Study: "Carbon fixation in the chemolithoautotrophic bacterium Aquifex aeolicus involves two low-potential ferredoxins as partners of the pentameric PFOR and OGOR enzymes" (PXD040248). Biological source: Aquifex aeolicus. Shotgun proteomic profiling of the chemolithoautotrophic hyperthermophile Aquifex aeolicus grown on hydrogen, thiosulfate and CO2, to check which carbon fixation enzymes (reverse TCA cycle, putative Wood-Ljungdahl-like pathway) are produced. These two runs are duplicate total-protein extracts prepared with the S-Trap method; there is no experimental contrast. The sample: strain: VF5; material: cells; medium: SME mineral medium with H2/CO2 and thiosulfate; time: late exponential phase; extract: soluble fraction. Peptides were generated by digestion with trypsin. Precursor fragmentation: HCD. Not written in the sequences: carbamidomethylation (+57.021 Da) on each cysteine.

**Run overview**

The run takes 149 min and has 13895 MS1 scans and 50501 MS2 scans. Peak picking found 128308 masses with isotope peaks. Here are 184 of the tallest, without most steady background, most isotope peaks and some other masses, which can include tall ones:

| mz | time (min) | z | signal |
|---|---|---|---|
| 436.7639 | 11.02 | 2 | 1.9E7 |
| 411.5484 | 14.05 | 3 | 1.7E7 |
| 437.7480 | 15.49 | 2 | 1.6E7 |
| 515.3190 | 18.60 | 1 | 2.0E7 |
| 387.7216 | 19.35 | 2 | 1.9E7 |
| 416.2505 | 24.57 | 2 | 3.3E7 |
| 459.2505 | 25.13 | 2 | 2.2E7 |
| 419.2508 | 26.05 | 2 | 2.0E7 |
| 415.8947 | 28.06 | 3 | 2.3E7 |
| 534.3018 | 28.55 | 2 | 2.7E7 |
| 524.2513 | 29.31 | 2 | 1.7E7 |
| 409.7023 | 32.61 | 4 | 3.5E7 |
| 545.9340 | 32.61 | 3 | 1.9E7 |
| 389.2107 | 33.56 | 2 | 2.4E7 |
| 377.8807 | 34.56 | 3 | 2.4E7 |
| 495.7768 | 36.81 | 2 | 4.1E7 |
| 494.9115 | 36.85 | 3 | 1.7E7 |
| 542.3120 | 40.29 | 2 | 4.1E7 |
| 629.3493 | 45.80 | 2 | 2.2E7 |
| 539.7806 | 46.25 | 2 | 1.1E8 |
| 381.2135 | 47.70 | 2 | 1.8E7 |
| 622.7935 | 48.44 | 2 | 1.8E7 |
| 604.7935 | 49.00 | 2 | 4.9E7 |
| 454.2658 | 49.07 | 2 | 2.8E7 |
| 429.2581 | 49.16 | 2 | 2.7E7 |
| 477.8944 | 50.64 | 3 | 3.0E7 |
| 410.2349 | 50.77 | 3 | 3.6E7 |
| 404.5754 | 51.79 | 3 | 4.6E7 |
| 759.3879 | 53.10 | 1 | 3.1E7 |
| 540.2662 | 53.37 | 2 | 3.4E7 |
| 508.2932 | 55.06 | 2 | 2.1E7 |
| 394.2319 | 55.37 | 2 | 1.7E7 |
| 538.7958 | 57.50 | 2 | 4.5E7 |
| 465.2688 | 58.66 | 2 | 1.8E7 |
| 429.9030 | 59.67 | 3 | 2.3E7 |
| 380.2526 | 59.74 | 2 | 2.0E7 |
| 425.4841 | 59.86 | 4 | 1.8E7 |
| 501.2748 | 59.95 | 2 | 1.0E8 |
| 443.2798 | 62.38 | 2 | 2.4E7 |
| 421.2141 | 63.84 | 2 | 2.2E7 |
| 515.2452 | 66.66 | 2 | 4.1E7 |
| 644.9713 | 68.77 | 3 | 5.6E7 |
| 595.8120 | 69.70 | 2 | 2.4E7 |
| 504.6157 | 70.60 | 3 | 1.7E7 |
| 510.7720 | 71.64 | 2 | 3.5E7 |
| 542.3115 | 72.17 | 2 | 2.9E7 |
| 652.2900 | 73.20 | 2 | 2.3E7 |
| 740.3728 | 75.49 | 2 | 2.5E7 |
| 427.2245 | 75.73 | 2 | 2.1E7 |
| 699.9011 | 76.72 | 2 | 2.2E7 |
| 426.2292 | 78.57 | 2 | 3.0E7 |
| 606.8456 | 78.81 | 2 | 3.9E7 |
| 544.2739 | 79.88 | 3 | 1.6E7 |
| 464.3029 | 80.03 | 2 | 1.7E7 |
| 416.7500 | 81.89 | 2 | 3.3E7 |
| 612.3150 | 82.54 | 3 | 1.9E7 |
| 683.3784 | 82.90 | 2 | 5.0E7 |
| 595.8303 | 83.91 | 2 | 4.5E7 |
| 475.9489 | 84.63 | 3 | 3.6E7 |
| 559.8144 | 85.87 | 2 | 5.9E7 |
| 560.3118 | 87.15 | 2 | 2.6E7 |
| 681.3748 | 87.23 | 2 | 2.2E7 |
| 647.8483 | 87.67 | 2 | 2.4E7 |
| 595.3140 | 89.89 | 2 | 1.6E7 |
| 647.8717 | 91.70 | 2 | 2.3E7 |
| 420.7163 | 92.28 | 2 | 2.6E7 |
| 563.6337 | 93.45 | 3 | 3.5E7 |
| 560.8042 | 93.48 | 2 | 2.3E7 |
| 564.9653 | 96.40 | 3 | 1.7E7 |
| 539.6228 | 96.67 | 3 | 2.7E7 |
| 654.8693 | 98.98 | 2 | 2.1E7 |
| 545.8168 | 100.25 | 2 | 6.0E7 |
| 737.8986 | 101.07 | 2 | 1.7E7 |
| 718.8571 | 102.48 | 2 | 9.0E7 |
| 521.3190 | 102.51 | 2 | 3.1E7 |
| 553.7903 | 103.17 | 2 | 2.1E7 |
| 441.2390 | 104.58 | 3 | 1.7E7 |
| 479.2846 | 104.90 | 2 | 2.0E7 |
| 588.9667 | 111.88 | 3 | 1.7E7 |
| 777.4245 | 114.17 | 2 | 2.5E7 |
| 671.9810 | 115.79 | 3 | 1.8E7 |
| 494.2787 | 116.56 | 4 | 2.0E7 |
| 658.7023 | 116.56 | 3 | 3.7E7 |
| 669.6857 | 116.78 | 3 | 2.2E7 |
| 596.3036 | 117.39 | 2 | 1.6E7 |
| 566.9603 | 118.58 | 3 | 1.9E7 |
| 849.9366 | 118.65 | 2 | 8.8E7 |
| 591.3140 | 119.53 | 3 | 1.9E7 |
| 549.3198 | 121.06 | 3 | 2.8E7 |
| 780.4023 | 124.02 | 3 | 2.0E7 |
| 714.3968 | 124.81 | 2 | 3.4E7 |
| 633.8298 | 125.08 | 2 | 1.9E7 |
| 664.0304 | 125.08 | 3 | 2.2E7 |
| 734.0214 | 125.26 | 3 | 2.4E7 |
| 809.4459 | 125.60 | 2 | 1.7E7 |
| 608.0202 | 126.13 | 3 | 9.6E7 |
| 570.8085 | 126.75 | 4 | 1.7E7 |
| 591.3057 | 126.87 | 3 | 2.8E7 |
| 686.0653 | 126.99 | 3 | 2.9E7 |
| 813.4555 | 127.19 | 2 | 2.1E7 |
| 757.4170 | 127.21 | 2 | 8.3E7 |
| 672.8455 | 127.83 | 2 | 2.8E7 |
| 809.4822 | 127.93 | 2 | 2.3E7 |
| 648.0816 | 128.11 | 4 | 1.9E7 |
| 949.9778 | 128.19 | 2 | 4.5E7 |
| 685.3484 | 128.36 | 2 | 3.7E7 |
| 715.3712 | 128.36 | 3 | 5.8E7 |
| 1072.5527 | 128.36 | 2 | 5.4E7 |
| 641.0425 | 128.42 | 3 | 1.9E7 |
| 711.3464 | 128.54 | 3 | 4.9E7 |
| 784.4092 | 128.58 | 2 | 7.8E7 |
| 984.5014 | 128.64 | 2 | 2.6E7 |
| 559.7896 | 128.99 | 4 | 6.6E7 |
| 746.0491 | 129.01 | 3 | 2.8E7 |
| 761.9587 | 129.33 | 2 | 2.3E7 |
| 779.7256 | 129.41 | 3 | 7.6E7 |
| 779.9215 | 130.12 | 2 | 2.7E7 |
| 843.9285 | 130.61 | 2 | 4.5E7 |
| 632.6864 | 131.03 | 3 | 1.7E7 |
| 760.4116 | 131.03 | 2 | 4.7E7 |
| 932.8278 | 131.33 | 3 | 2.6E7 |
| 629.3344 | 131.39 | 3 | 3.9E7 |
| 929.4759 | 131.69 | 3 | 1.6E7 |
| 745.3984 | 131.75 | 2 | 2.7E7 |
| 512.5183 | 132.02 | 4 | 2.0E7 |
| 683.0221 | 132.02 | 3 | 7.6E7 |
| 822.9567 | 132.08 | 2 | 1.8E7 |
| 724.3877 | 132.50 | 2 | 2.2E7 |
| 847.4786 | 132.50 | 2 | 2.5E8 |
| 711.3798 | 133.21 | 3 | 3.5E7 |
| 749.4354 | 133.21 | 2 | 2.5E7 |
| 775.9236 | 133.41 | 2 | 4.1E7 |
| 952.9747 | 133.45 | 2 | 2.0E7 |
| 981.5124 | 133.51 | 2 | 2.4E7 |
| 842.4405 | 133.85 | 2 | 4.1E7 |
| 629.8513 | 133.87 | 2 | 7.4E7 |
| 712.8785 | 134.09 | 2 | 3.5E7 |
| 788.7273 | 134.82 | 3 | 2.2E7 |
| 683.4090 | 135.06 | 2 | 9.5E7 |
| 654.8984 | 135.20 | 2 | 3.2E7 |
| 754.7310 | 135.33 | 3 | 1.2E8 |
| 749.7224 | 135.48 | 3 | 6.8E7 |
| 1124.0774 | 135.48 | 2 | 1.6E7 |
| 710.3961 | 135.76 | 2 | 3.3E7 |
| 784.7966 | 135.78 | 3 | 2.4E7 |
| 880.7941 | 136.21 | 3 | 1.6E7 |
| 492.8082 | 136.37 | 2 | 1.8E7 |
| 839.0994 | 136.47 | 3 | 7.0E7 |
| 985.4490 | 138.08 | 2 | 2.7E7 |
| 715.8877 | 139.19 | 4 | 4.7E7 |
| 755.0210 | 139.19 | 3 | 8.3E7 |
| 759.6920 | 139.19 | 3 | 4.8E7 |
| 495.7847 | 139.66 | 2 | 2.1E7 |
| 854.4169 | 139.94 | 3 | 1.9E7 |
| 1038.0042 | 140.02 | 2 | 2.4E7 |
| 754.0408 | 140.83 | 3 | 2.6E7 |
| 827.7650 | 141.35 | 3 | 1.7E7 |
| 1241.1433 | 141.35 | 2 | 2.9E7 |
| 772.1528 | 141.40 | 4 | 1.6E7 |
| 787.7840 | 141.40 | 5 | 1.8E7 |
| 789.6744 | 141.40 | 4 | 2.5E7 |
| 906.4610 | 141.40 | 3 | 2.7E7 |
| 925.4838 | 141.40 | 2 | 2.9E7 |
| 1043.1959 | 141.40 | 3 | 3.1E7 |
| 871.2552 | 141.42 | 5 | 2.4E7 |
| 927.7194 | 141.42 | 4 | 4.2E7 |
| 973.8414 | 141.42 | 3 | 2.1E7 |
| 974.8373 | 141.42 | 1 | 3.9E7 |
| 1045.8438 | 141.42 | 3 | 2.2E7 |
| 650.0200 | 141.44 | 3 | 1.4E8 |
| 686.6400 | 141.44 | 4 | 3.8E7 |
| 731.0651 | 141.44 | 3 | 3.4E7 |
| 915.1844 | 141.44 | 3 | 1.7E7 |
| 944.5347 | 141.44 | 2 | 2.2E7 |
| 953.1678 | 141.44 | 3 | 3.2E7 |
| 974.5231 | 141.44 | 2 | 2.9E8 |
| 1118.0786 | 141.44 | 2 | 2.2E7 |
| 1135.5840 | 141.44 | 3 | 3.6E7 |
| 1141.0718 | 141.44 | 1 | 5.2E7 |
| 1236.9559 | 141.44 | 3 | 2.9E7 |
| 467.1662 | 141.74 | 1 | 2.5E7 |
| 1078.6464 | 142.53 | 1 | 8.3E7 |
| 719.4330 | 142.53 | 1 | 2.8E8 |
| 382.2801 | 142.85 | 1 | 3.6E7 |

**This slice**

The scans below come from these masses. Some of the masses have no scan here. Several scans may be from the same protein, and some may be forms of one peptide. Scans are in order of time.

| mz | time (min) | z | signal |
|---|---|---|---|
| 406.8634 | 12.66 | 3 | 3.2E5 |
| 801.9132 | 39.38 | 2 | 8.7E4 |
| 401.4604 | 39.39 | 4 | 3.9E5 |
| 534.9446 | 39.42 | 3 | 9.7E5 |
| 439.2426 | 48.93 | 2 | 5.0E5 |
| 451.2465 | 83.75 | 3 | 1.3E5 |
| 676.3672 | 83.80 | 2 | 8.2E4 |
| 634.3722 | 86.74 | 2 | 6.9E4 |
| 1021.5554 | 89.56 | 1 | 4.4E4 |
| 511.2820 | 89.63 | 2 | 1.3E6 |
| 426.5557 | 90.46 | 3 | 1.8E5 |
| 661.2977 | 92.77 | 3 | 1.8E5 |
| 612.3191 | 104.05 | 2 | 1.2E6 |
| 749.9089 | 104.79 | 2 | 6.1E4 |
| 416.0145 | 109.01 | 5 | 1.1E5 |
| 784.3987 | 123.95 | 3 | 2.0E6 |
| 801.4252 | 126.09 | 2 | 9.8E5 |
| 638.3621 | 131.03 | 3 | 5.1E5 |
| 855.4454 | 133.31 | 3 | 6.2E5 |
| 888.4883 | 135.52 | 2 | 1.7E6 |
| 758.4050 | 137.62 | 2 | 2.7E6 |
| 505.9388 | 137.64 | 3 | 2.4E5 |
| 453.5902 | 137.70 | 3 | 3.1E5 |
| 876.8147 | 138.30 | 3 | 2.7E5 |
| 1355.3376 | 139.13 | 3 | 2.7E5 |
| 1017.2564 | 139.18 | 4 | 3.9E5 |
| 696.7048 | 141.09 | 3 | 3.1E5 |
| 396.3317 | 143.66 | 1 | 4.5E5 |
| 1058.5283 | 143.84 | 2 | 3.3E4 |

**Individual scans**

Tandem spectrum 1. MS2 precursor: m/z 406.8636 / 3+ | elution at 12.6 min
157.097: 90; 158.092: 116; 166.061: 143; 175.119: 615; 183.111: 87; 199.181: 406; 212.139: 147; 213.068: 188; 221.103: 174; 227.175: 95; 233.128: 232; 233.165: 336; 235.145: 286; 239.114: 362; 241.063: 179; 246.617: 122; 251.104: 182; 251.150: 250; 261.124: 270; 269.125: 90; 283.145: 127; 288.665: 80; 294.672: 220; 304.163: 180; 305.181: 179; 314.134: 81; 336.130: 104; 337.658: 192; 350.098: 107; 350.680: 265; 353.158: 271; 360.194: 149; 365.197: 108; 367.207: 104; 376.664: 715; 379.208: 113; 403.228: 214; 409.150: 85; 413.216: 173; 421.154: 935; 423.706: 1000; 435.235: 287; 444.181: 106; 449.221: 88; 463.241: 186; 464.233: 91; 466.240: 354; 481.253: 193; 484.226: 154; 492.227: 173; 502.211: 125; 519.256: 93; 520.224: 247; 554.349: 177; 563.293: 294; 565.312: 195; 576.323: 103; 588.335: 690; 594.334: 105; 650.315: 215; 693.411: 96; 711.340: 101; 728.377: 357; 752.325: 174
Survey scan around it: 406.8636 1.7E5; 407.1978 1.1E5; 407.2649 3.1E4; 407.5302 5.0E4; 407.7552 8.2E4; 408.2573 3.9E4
Top hit: no peptide assigned

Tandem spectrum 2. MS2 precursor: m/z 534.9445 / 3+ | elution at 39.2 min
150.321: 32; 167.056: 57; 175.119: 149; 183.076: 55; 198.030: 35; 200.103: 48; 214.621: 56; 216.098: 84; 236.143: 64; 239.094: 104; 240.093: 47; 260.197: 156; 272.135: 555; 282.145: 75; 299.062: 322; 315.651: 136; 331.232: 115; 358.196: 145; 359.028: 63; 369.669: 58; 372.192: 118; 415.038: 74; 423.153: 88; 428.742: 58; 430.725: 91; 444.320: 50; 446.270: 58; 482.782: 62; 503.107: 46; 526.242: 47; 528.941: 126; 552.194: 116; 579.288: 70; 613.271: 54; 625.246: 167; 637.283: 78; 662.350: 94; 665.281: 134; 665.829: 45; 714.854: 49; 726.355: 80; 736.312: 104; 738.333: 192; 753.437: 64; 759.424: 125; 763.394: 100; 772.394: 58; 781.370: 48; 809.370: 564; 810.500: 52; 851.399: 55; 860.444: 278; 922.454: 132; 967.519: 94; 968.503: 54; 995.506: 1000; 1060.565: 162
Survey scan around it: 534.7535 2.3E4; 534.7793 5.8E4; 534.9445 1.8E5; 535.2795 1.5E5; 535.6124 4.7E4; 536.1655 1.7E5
Top hit: RRDDSLPTSEATVR - confident, 99%
Source protein: (R)-citramalate synthase (cimA, O66682)
Peak labels: b4^2+ = 272.14; y8 = 860.44; y10 = 1060.57; y1 = 175.12; b5^2+ = 315.65; p-H2O^3+ = 528.94; b6^2+ = 372.19; y7 = 763.39; y6 = 662.35; y8^2+ = 430.73; b6-NH3 = 726.36; b10^2+ = 579.29; y4 = 446.27; b3^2+ = 214.62; b5-NH3 = 613.27; b13^2+ = 714.85; b4-NH3 = 526.24

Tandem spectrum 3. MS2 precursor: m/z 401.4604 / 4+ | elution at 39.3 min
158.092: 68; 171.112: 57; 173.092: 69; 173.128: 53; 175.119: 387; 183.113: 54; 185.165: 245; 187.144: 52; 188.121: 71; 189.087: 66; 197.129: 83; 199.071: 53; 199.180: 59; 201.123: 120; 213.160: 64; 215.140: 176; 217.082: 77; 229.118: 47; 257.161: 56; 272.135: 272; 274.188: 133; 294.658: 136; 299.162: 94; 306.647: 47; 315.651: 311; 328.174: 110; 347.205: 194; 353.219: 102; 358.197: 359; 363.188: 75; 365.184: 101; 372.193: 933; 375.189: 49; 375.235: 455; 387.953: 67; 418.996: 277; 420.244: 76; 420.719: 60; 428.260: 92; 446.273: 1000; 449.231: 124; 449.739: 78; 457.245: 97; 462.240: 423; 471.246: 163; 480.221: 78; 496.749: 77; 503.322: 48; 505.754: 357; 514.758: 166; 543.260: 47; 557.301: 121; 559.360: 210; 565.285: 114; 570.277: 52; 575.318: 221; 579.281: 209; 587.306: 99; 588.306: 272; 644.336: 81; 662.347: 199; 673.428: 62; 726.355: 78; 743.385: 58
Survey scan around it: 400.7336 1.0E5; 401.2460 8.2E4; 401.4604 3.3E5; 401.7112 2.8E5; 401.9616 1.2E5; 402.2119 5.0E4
Same neutral mass as scan 2, at another charge and at about the same time. The peaks in common include that scan's b4^2+, b5^2+, b6^2+, b10^2+, y1, y4 and y6.
Top hit: RRDDSLPTSEATVR - confident, 99%
Source protein: (R)-citramalate synthase (cimA, O66682)
Peak labels: y4 = 446.27; b6^2+ = 372.19; y3 = 375.24; b8-H2O^2+ = 462.24; y1 = 175.12; b9-H2O^2+ = 505.75; b5^2+ = 315.65; b4^2+ = 272.14; y5 = 575.32; b10^2+ = 579.28; y6 = 662.35; b9^2+ = 514.76; b8^2+ = 471.25; y2 = 274.19; y5-H2O = 557.30; int. SL = 201.12; y4-H2O = 428.26; y6-H2O = 644.34; b6-NH3 = 726.36; int. SE = 217.08; b6-H2O^2+ = 363.19; y3^2+ = 188.12; int. AT = 173.09; y1-NH3 = 158.09; int. TS = 189.09; b7^2+ = 420.72; b6 = 743.39; y2-NH3 = 257.16; int. SL-H2O = 183.11; int. SE-H2O = 199.07; int. SL-CO = 173.13; b10-H2O^2+ = 570.28; b5-H2O^2+ = 306.65; b4 = 543.26

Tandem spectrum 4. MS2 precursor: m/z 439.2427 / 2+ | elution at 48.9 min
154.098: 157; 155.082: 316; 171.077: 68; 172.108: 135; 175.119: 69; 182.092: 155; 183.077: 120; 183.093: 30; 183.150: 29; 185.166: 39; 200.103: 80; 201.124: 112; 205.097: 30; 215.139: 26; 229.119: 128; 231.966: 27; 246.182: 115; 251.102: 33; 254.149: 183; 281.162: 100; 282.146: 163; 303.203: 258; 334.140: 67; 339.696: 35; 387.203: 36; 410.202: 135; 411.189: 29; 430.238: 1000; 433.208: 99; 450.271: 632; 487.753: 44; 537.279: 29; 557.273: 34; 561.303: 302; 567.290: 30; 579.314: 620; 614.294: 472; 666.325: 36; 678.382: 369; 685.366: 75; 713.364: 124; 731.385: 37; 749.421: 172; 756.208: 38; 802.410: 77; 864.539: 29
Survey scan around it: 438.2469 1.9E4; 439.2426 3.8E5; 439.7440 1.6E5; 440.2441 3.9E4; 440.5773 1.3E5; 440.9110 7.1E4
Top hit: QAVEFGVK - confident, 99%
Source protein: Phosphoribosylglycinamide formyltransferase (purN, O67023)
Peak labels: p-H2O^2+ = 430.24; y4 = 450.27; y5 = 579.31; b6-H2O = 614.29; y6 = 678.38; y5-H2O = 561.30; y3 = 303.20; y7 = 749.42; b3-NH3 = 282.15; b2-H2O = 182.09; a2 = 172.11; b4-H2O = 410.20; int. VE = 229.12; b7-H2O = 713.36; b2-NH3 = 183.08; y2 = 246.18; int. VE-CO = 201.12; b3-H2O = 281.16; int. VEFG = 433.21; b2 = 200.10; int. EFG = 334.14; y6^2+ = 339.70; b5-H2O = 557.27; int. FG = 205.10; b2-H2O 13C = 183.09; b4-NH3 = 411.19

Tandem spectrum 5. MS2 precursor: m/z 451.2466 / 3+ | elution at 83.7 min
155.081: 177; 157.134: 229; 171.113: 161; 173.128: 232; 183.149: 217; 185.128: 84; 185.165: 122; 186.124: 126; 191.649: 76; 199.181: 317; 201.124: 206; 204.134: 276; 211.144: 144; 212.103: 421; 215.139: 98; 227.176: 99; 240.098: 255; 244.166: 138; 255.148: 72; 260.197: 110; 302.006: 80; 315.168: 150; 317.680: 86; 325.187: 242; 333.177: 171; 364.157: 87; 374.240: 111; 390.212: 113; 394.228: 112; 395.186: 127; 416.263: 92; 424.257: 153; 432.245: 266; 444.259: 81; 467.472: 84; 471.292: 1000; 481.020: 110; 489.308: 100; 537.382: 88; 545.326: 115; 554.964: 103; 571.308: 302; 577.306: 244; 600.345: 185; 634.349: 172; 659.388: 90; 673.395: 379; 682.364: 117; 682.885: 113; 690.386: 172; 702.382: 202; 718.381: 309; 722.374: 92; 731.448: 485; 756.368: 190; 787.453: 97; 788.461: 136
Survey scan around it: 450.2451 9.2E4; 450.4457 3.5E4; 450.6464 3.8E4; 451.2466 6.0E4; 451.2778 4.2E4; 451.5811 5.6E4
Top hit: KALEEFYPNLK - confident, 99%
Source protein: (R)-citramalate synthase (cimA, O66682)
Peak labels: y4 = 471.29; b6 = 718.38; b5 = 571.31; int. PNL = 325.19; a6 = 690.39; y5 = 634.35; b4-H2O = 424.26; y3 = 374.24; y2 = 260.20; y5^2+ = 317.68

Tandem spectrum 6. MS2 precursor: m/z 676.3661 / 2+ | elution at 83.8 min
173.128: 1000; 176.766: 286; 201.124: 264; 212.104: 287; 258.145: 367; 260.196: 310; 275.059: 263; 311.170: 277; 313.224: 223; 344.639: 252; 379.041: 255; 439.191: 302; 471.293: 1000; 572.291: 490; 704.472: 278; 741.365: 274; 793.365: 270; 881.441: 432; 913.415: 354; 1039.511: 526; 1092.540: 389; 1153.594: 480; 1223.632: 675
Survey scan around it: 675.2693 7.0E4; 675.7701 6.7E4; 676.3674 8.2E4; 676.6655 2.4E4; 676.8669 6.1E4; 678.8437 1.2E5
Top hit: KALEEFYPNLK - fairly confident, 90%
Source protein: (R)-citramalate synthase (cimA, O66682)
Peak labels: y4 = 471.29; y10 = 1223.63; y8 = 1039.51; b7 = 881.44; b9 = 1092.54; y2 = 260.20; b3 = 313.22

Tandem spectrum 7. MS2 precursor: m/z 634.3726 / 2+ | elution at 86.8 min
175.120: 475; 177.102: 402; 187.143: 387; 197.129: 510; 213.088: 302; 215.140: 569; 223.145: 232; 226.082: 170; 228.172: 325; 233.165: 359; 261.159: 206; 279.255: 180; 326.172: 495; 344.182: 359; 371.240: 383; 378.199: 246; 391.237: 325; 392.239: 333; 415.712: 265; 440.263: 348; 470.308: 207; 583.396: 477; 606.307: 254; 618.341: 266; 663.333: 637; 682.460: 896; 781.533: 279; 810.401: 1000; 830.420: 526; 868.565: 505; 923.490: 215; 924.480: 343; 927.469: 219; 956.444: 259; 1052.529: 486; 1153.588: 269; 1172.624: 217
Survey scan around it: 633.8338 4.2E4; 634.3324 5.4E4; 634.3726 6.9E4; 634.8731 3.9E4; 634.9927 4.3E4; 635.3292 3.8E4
Top hit: VGNESVVLVPVR - confident, 99%
Source protein: M23ase beta-sheet core domain-containing protein (aq_1743, O67629)
Peak labels: y6 = 682.46; y8 = 868.57; y5 = 583.40; y1 = 175.12; y3 = 371.24; y7 = 781.53; y4 = 470.31
Another precursor seems to contribute: ITEIFGVESSGK, 2+, precursor 633.83. Ions: b2 = 215.14; b3 = 344.18; y4 = 378.20; y6 = 606.31; y7 = 663.33; y8 = 810.40; y9 = 923.49; y10 = 1052.53

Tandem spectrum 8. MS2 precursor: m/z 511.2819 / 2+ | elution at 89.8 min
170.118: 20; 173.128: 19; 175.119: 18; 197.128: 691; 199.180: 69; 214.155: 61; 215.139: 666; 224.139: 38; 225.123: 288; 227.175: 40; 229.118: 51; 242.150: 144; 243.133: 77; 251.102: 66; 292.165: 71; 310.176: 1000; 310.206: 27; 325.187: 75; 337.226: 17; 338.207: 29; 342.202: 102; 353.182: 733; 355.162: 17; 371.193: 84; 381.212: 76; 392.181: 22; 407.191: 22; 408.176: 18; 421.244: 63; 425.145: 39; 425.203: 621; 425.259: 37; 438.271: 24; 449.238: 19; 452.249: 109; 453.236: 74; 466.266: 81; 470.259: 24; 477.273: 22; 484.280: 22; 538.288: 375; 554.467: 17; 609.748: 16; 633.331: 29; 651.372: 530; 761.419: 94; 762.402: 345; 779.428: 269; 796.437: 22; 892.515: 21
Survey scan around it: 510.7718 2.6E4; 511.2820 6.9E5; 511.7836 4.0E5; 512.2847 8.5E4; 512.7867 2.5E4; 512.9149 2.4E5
Top hit: ELQLIDYK - confident, 99%
Source protein: (R)-citramalate synthase (cimA, O66682)
Peak labels: y2 = 310.18; b3-H2O = 353.18; a2 = 215.14; y3 = 425.20; y5 = 651.37; y4 = 538.29; y6-NH3 = 762.40; b2-H2O = 225.12; y6 = 779.43; int. LQ = 242.15; int. LID = 342.20; y6-H2O = 761.42; b3 = 371.19; b4-H2O = 466.27; b2 = 243.13; y6-H2O^2+ = 381.21; y2-H2O = 292.17; int. LI-CO = 199.18; int. LQ-CO = 214.16; int. ID = 229.12; int. LI = 227.18; int. QLID = 470.26; y3-H2O = 407.19; int. IDY = 392.18; b4 = 484.28; y7 = 892.52; y3-NH3 = 408.18

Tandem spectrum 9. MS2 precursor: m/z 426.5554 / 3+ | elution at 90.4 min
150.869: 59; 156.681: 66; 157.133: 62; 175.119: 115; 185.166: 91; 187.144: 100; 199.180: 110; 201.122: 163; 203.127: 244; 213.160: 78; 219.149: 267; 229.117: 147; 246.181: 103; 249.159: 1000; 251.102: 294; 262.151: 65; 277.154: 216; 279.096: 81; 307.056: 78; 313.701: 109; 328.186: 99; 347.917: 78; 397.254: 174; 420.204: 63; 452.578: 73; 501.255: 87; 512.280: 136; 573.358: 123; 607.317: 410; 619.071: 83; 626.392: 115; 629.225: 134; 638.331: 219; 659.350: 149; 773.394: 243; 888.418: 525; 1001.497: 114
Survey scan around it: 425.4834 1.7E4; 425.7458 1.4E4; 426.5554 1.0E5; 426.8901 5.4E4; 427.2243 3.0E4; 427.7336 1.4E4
Top hit: IYLDNFDHIK - confident, 99%
Source protein: Aminodeoxyfutalosine synthase (mqnE, O66888)
Peak labels: a2 = 249.16; y7 = 888.42; y6 = 773.39; b2 = 277.15; y3 = 397.25; int. LD-CO = 201.12; y5 = 659.35; int. LD = 229.12; y4 = 512.28; y8 = 1001.50; y8^2+ = 501.26

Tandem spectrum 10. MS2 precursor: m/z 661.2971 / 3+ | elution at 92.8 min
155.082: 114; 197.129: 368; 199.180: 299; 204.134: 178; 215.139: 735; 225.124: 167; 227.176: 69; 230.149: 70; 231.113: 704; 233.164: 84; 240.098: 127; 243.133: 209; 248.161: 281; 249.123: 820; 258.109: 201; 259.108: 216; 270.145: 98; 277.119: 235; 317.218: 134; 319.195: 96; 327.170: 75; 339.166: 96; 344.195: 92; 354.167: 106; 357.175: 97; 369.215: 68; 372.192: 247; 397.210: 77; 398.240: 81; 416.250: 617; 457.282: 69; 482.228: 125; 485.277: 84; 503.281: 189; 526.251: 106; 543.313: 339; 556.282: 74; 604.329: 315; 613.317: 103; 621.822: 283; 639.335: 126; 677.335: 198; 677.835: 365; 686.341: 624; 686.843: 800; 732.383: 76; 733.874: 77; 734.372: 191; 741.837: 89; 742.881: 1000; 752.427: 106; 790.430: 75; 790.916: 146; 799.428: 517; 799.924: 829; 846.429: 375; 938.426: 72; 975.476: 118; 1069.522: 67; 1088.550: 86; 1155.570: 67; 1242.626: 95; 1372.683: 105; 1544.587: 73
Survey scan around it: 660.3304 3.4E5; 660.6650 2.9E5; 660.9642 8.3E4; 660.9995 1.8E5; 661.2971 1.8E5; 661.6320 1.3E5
Top hit: no confident match

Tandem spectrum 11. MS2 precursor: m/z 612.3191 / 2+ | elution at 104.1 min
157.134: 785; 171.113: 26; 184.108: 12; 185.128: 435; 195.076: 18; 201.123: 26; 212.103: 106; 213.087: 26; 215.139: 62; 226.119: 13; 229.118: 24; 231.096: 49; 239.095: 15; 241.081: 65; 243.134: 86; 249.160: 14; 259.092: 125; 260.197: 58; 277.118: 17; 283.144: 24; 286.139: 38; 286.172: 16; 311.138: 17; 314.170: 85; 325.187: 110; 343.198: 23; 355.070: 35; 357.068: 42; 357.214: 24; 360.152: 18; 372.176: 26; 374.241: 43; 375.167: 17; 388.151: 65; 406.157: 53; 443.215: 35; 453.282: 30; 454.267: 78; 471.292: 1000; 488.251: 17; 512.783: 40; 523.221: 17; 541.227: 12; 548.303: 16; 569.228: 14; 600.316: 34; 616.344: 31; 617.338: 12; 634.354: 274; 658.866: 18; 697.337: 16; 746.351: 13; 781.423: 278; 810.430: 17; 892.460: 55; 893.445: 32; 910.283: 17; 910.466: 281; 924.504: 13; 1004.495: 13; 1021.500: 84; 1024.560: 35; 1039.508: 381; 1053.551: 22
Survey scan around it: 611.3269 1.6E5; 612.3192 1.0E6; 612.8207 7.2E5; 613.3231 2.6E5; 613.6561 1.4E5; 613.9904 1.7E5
Against scan 6, the neutral mass is about 128.09 Da lighter. The peaks in common include scan 6's y2, y4 and y8. Shifted by that mass: that scan's b3 to 185.13 (b2 here).
Top hit: ALEEFYPNLK - confident, 99%
Source protein: (R)-citramalate synthase (cimA, O66682)
Peak labels: y4 = 471.29; a2 = 157.13; b2 = 185.13; y8 = 1039.51; y7 = 910.47; y6 = 781.42; y5 = 634.35; int. EE = 259.09; int. PNL = 325.19; int. PN = 212.10; int. LE = 243.13; b3 = 314.17; y8-H2O = 1021.50; y4-NH3 = 454.27; int. EEF-H2O = 388.15; int. EE-H2O = 241.08; int. LE-CO = 215.14; y2 = 260.20; y7-H2O = 892.46; int. EEF = 406.16; int. EE-CO = 231.10; y3 = 374.24; b4 = 443.22; y7-NH3 = 893.45; y4-H2O = 453.28; int. LEE = 372.18; y3-NH3 = 357.21; int. FY-CO = 283.14; int. YPN = 375.17; int. EF = 277.12; int. YPNL = 488.25; int. FY = 311.14; int. EEFY = 569.23; int. PN-CO = 184.11

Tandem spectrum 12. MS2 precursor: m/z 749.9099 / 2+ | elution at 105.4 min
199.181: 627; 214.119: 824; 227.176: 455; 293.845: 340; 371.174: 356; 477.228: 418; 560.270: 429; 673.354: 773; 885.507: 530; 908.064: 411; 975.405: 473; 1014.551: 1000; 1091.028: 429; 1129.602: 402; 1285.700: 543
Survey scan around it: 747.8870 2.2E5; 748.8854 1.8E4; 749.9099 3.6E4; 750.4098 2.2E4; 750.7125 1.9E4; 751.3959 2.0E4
Top hit: VNASIELVISDNPK - fairly confident, 90%
Source protein: Phosphoribosylglycinamide formyltransferase (purN, O67023)
Peak labels: y9 = 1014.55; b2 = 214.12; y6 = 673.35; y12 = 1285.70; y8 = 885.51; y5 = 560.27

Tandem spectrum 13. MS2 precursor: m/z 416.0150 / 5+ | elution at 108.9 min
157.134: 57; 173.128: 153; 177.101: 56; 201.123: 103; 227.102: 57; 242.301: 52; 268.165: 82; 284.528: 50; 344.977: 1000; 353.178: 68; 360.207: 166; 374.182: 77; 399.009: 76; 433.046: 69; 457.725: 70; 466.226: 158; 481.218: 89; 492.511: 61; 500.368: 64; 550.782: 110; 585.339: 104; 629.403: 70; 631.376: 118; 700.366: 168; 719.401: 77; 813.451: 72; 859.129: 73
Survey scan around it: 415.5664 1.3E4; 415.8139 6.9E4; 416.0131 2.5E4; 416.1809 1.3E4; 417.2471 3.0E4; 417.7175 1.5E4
Top hit: none found

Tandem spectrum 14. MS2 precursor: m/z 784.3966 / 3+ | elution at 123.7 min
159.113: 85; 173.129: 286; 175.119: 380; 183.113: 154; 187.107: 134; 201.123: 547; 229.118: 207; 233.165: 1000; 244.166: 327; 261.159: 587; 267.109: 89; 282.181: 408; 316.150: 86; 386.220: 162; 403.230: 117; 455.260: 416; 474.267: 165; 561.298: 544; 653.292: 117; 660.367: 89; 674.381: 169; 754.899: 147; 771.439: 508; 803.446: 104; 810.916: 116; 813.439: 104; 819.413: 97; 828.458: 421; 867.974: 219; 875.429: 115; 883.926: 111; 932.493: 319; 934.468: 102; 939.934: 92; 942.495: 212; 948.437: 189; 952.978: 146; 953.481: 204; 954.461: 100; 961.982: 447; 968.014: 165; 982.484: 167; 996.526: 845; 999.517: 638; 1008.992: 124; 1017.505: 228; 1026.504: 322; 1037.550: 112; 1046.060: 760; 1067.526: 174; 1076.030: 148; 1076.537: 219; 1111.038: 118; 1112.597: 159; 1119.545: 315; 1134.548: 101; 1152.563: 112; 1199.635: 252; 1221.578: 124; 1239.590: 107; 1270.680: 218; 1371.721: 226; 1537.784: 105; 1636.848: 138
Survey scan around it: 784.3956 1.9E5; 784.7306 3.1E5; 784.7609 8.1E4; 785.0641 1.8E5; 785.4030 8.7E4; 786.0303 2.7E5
Top hit: LSVEGVEEHTASLGNGPISALDR - confident, 99%
Source protein: (R)-citramalate synthase (cimA, O66682)
Peak labels: y10 = 999.52; b2 = 201.12; y5 = 561.30; y7 = 771.44; y19^2+ = 961.98; y8 = 828.46; b3-H2O = 282.18; y1 = 175.12; y20^2+ = 1026.50; y22^2+ = 1119.55; a2 = 173.13; y12 = 1199.64; y20-H2O^2+ = 1017.51; y14 = 1371.72; y21^2+ 13C = 1076.54; y13 = 1270.68; y9 = 942.50; int. VE = 229.12; y19-NH3^2+ = 953.48; y21-NH3^2+ = 1067.53; y6 = 674.38; y10-NH3 = 982.48; y4 = 474.27; y7^2+ = 386.22; y11 = 1112.60; b2-H2O = 183.11; y21^2+ = 1076.03; y15^2+ = 754.90; y19-H2O^2+ = 952.98; int. SV = 187.11; b12-H2O = 1221.58; y22-NH3^2+ = 1111.04; y3 = 403.23; y17-NH3^2+ = 875.43; b11 = 1152.56; y17^2+ = 883.93; b12 = 1239.59; b11-H2O = 1134.55; y16^2+ = 819.41; int. EH = 267.11; int. SVE = 316.15; int. SV-CO = 159.11

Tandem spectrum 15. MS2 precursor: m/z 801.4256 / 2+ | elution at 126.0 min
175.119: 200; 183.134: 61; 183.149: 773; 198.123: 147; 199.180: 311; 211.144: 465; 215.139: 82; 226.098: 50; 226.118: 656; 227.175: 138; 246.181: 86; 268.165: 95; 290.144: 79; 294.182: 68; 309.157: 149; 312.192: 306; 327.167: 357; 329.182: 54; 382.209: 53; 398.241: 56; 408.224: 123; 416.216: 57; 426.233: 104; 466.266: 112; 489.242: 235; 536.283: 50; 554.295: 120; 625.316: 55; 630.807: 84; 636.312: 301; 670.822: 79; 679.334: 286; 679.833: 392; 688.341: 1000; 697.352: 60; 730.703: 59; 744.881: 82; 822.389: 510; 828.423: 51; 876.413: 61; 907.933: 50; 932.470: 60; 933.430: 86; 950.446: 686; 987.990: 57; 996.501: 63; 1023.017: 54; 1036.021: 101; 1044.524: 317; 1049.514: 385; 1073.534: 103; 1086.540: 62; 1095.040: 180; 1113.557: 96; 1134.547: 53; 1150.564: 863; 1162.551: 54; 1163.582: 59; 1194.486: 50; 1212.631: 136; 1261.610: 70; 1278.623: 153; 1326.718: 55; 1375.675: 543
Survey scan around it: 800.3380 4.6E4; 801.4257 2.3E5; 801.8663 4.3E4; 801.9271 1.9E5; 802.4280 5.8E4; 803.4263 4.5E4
Top hit: ILPQTVQWFAQDR - confident, 99%
Source protein: Phosphoribosylglycinamide formyltransferase (purN, O67023)
Peak labels: y11^2+ = 688.34; y9 = 1150.56; int. LP-CO = 183.15; y7 = 950.45; int. PQ = 226.12; y11 = 1375.68; y6 = 822.39; int. LP = 211.14; y11-NH3^2+ = 679.83; y8 = 1049.51; int. PQT = 327.17; a2 = 199.18; y5 = 636.31; y11-H2O^2+ = 679.33; y4 = 489.24; y1 = 175.12; y10 = 1278.62; int. PQT-H2O = 309.16; int. PQ-CO = 198.12; b2 = 227.18; int. PQTVQ = 554.30; int. PQTV = 426.23; y7-NH3 = 933.43; y10-H2O^2+ = 630.81; y12^2+ = 744.88; y2 = 290.14; int. QTV = 329.18

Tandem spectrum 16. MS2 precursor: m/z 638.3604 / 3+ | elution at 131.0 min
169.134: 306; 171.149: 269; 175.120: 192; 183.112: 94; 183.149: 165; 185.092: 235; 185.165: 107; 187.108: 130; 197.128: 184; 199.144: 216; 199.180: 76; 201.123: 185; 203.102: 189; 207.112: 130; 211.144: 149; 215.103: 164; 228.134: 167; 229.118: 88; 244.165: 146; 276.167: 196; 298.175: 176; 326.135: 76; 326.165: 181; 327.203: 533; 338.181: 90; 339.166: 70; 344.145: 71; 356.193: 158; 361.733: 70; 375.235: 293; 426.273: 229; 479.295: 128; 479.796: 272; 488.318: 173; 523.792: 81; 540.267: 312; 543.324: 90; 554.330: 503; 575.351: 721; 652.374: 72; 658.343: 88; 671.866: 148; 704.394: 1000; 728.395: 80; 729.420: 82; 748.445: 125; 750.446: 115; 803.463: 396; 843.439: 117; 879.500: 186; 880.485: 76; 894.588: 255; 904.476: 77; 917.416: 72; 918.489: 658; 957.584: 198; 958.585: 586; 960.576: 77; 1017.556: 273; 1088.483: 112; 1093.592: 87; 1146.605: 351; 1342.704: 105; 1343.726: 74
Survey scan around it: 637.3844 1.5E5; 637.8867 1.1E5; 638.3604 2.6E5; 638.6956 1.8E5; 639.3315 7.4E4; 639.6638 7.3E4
Top hit: unidentified

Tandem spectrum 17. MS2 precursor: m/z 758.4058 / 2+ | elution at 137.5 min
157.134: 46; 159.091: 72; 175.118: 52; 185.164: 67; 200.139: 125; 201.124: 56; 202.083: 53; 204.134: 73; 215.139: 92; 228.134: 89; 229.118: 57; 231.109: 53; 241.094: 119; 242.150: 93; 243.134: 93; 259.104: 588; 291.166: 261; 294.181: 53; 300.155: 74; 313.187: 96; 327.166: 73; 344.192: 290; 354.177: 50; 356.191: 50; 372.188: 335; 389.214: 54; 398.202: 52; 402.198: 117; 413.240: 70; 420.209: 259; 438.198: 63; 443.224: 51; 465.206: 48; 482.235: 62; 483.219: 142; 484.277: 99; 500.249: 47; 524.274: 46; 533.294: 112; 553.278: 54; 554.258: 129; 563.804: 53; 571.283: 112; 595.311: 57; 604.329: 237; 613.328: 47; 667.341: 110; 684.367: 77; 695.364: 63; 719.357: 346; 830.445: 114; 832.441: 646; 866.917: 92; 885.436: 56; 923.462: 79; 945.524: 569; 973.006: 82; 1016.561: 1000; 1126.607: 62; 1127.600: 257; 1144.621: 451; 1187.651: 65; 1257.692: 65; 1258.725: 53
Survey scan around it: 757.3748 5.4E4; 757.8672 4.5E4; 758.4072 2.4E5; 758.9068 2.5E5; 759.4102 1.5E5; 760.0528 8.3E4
Top hit: GSNLQAIIDAIESGK - confident, 99%
Source protein: Phosphoribosylglycinamide formyltransferase (purN, O67023)
Peak labels: y10 = 1016.56; y8 = 832.44; b3 = 259.10; y9 = 945.52; y11 = 1144.62; y7 = 719.36; b4 = 372.19; a4 = 344.19; y3 = 291.17; y4 = 420.21; y11-NH3 = 1127.60; y6 = 604.33; b5-NH3 = 483.22; b6-NH3 = 554.26; int. NL-CO = 200.14; b3-H2O = 241.09; y4-H2O = 402.20; b6 = 571.28; y5 = 533.29; b7-NH3 = 667.34; int. LQA = 313.19; int. LQ = 242.15; int. IE = 243.13; int. IE-CO = 215.14; int. NL = 228.13; b7 = 684.37; int. IDA = 300.16; y2 = 204.13; int. AIID = 413.24; y11-H2O = 1126.61; b5-H2O = 482.24; int. ID = 229.12; int. ID-CO = 201.12; b6-H2O = 553.28; int. SN = 202.08; y11-H2O^2+ = 563.80; a3 = 231.11; int. SNLQ = 443.22; int. NLQ = 356.19; b4-H2O = 354.18; b5 = 500.25

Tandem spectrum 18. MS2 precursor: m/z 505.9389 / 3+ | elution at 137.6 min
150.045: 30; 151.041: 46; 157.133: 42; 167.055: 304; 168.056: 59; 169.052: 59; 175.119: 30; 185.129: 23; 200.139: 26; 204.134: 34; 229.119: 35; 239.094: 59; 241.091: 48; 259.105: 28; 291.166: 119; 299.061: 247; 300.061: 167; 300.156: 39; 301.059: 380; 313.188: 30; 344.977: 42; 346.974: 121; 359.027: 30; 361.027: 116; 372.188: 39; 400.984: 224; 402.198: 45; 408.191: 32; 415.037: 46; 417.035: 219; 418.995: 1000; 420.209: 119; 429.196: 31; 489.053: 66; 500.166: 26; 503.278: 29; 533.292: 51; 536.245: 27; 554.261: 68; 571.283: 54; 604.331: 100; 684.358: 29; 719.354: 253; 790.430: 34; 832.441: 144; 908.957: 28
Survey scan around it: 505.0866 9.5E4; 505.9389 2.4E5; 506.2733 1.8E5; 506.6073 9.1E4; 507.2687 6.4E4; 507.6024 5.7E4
Same neutral mass as scan 17, in a different charge state and at about the same time. The peaks in common include scan 17's b6, y2, y3, y4, y5, y6, y7 and y8.
Top hit: GSNLQAIIDAIESGK - confident, 99%
Source protein: Phosphoribosylglycinamide formyltransferase (purN, O67023)
Peak labels: y7 = 719.35; y8 = 832.44; y4 = 420.21; y3 = 291.17; y6 = 604.33; b6-NH3 = 554.26; b6 = 571.28; y5 = 533.29; b3-H2O = 241.09; y4-H2O = 402.20; int. IDA = 300.16; b4 = 372.19; y2 = 204.13; int. DAIE = 429.20; int. LQA = 313.19; b3 = 259.11

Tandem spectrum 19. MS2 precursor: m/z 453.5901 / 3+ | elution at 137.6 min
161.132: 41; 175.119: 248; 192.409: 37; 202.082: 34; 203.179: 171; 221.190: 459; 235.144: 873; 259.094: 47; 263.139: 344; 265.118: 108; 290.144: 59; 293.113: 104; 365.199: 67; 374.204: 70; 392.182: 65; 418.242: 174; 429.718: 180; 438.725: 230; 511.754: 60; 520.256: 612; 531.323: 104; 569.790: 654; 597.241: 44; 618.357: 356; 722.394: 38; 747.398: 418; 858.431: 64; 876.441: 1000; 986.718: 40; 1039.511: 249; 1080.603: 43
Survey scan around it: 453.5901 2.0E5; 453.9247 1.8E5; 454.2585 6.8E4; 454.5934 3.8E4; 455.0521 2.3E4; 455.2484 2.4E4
Top hit: unknown

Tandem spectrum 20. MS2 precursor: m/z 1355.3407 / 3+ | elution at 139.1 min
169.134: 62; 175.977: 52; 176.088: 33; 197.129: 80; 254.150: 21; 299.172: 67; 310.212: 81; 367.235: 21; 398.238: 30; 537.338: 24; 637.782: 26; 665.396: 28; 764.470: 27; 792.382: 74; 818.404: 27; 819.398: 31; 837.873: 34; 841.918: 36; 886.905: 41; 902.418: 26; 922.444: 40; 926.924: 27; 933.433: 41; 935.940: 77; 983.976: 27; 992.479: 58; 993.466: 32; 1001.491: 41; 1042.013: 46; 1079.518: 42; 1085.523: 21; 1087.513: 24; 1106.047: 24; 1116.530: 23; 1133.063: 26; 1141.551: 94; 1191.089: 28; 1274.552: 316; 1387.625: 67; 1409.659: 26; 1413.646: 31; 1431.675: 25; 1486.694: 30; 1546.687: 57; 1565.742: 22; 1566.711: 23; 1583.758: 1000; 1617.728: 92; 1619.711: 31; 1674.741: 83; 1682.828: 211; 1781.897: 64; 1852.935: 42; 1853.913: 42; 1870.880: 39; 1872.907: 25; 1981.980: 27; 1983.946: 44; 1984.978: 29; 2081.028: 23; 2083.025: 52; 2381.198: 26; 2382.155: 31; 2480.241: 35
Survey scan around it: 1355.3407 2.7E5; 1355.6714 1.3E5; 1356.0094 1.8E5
Top hit: FSGCTVHIVDESVDAGPVIVQAVVPVLPEDDENTLADR isolated at M+1 - confident, 99%
Source protein: Phosphoribosylglycinamide formyltransferase (purN, O67023)
Peak labels: y14 = 1583.76; y11 = 1274.55; y15 = 1682.83; b22^2+ = 1141.55; b15 = 1617.73; b16 = 1674.74; int. PVI = 310.21; int. PV = 197.13; b18^2+ = 935.94; y14^2+ = 792.38; y12 = 1387.63; int. VQA = 299.17; y16 = 1781.90; int. PV-CO = 169.13; b19^2+ = 992.48; b14 = 1546.69; b20 = 2083.03; b20^2+ = 1042.01; b19 = 1983.95; y17 = 1852.94; b9 = 1001.49; y8 = 933.43; b18 = 1870.88; y15^2+ = 841.92; b24 = 2480.24; b16^2+ = 837.87; b13-H2O = 1413.65; int. VQAV = 398.24; y13 = 1486.69; b23^2+ = 1191.09; b18-H2O^2+ = 926.92; y7 = 818.40; b23 = 2381.20; b8 = 902.42; b22-NH3^2+ = 1133.06; y11^2+ = 637.78; b13 = 1431.68; b21^2+ = 1106.05; int. PVIVQ = 537.34; b10 = 1116.53; y14-NH3 = 1566.71; y14-H2O = 1565.74; int. GPVI = 367.24; int. GPV = 254.15

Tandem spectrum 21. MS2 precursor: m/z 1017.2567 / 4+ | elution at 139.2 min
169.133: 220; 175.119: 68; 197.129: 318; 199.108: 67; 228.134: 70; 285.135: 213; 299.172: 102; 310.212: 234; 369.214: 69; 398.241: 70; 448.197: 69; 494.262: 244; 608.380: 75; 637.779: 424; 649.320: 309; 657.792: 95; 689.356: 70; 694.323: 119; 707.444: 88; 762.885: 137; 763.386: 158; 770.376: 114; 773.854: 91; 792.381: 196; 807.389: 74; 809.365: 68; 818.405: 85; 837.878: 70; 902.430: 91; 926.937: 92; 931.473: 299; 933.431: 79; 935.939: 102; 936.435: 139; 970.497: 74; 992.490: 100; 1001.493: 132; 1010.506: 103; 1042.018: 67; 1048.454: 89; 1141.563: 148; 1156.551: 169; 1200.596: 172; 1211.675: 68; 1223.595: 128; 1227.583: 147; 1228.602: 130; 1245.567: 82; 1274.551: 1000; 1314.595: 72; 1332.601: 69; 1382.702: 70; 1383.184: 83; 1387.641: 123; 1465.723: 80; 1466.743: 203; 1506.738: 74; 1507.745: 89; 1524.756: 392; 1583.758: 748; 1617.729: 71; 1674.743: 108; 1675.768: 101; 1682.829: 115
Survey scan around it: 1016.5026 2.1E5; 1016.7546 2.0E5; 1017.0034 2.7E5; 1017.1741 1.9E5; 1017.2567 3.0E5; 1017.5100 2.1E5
Top hit: FSGCTVHIVDESVDAGPVIVQAVVPVLPEDDENTLADR isolated at M+3 - confident, 99%
Source protein: Phosphoribosylglycinamide formyltransferase (purN, O67023)
Peak labels: y11 = 1274.55; y14 = 1583.76; y11^2+ = 637.78; int. PV = 197.13; int. PVI = 310.21; int. PV-CO = 169.13; y14^2+ = 792.38; b22^2+ = 1141.56; b18^2+ 13C = 936.44; b9 = 1001.49; y12 = 1387.64; y12^2+ = 694.32; y15 = 1682.83; b16 = 1674.74; b18^2+ = 935.94; int. VQA = 299.17; b19^2+ = 992.49; b12-H2O^2+ = 657.79; b18-H2O^2+ = 926.94; b14^2+ = 773.85; b8 = 902.43; y9 = 1048.45; y7 = 818.41; b11 = 1245.57; y28-NH3^2+ = 1465.72; y8 = 933.43; int. PVIVQA = 608.38; b12-H2O = 1314.60; b15 = 1617.73; int. VQAV = 398.24; y6 = 689.36; int. VQ = 228.13; b16^2+ = 837.88; b12 = 1332.60; y1 = 175.12; b15^2+ = 809.37; b20^2+ = 1042.02

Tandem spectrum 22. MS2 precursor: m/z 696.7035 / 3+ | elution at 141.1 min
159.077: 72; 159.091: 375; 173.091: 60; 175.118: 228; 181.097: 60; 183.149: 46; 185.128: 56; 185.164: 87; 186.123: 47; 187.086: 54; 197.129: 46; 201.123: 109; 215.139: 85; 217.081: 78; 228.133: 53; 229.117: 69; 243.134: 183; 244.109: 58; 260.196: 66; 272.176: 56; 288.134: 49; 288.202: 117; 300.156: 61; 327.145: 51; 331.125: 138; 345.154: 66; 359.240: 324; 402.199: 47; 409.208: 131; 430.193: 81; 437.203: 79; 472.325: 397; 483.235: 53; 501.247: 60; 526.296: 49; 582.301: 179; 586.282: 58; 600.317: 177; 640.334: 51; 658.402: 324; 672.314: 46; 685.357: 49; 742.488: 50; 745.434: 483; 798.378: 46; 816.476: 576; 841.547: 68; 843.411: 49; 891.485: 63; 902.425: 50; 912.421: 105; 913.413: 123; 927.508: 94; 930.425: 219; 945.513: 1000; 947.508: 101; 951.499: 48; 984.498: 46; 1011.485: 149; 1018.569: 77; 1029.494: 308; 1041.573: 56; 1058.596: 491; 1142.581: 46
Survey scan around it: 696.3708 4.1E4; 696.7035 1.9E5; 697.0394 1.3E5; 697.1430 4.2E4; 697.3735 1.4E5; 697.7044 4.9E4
Top hit: WGTVGVSENVIEASWIALR isolated at M+1 - confident, 99%
Source protein: (R)-citramalate synthase (cimA, O66682)
Peak labels: y8 = 945.51; y7 = 816.48; y9 = 1058.60; y6 = 745.43; y4 = 472.33; imm. W = 159.09; y3 = 359.24; y5 = 658.40; b10 = 1029.49; y1 = 175.12; b9 = 930.43; int. IE = 243.13; b6-H2O = 582.30; b6 = 600.32; b10-H2O = 1011.49; int. SEN = 331.13; b9-NH3 = 913.41; y2 = 288.20; int. TV = 201.12; b9-H2O = 912.42; y8-H2O = 927.51; int. IE-CO = 215.14; int. VSEN = 430.19; int. SE = 217.08; int. GT = 159.08; b3 = 345.15; b5 = 501.25; b2 = 244.11; y9-NH3 = 1041.57; int. IA = 185.13; b5-H2O = 483.24; b3-H2O = 327.15; b8-H2O = 798.38; b11 = 1142.58

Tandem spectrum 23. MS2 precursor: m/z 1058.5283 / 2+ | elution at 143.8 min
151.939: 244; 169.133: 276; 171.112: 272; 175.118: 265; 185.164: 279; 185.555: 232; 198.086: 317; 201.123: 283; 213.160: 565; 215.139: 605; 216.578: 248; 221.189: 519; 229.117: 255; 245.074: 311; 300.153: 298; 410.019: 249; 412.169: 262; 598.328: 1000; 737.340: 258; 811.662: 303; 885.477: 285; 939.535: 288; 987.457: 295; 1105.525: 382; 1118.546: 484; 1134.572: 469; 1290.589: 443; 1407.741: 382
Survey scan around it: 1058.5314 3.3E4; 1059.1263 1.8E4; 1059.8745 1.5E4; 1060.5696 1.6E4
Top hit: LEGRDYEVRDGDIIYFR - tentative, 45% or anything else - tentative, 55%
Source protein: Redox-regulated ATPase YchF (ychF, A0A7C5PZT7), if the peptide is right
Peak labels: y4 = 598.33; a2 = 215.14; b9 = 1118.55; b11 = 1290.59; b3 = 300.15; y1 = 175.12

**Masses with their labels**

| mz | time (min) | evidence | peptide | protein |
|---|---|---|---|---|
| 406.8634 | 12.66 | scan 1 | no label | - |
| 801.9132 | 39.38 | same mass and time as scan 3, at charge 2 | RRDDSLPTSEATVR | cimA |
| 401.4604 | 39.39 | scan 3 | RRDDSLPTSEATVR | cimA |
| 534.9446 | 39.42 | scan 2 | RRDDSLPTSEATVR | cimA |
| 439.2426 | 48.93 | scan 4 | QAVEFGVK | purN |
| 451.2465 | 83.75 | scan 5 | KALEEFYPNLK | cimA |
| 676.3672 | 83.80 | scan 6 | KALEEFYPNLK | cimA |
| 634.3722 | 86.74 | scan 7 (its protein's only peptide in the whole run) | VGNESVVLVPVR | M23ase beta-sheet core domain-containing protein (O67629) (rests on one peptide) |
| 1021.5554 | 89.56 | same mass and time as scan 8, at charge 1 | ELQLIDYK | cimA |
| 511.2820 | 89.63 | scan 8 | ELQLIDYK | cimA |
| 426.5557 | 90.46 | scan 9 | IYLDNFDHIK | mqnE |
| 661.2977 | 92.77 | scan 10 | no label | - |
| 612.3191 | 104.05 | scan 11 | ALEEFYPNLK | cimA |
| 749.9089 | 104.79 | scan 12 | VNASIELVISDNPK | purN |
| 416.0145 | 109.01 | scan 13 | no label | - |
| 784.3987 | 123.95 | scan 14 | LSVEGVEEHTASLGNGPISALDR | cimA |
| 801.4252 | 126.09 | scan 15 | ILPQTVQWFAQDR | purN |
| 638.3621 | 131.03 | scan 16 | no label | - |
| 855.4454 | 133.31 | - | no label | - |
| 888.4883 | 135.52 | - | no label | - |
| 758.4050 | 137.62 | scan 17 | GSNLQAIIDAIESGK | purN |
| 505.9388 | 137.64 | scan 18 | GSNLQAIIDAIESGK | purN |
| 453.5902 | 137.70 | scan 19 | no label | - |
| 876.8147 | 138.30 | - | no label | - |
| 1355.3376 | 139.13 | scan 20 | FSGCTVHIVDESVDAGPVIVQAVVPVLPEDDENTLADR isolated at M+1 | purN |
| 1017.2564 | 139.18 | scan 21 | FSGCTVHIVDESVDAGPVIVQAVVPVLPEDDENTLADR isolated at M+3 | purN |
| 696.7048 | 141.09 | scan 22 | WGTVGVSENVIEASWIALR isolated at M+1 | cimA |
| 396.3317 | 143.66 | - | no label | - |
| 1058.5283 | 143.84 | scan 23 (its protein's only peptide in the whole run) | LEGRDYEVRDGDIIYFR (only a guess) | ychF, if the peptide is right (rests on one peptide) |

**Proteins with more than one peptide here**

- Scans 2, 3, 5, 6, 8, 11, 14 and 22: 6 peptides of (R)-citramalate synthase (cimA, O66682). These scans cover residues 409-445, 449-467 and 494-512 of its 528 residues.
- Scans 4, 12, 15, 17, 18, 20 and 21: 5 peptides of Phosphoribosylglycinamide formyltransferase (purN, O67023). These scans cover residues 12-40, 124-169 and 177-189 of its 216 residues.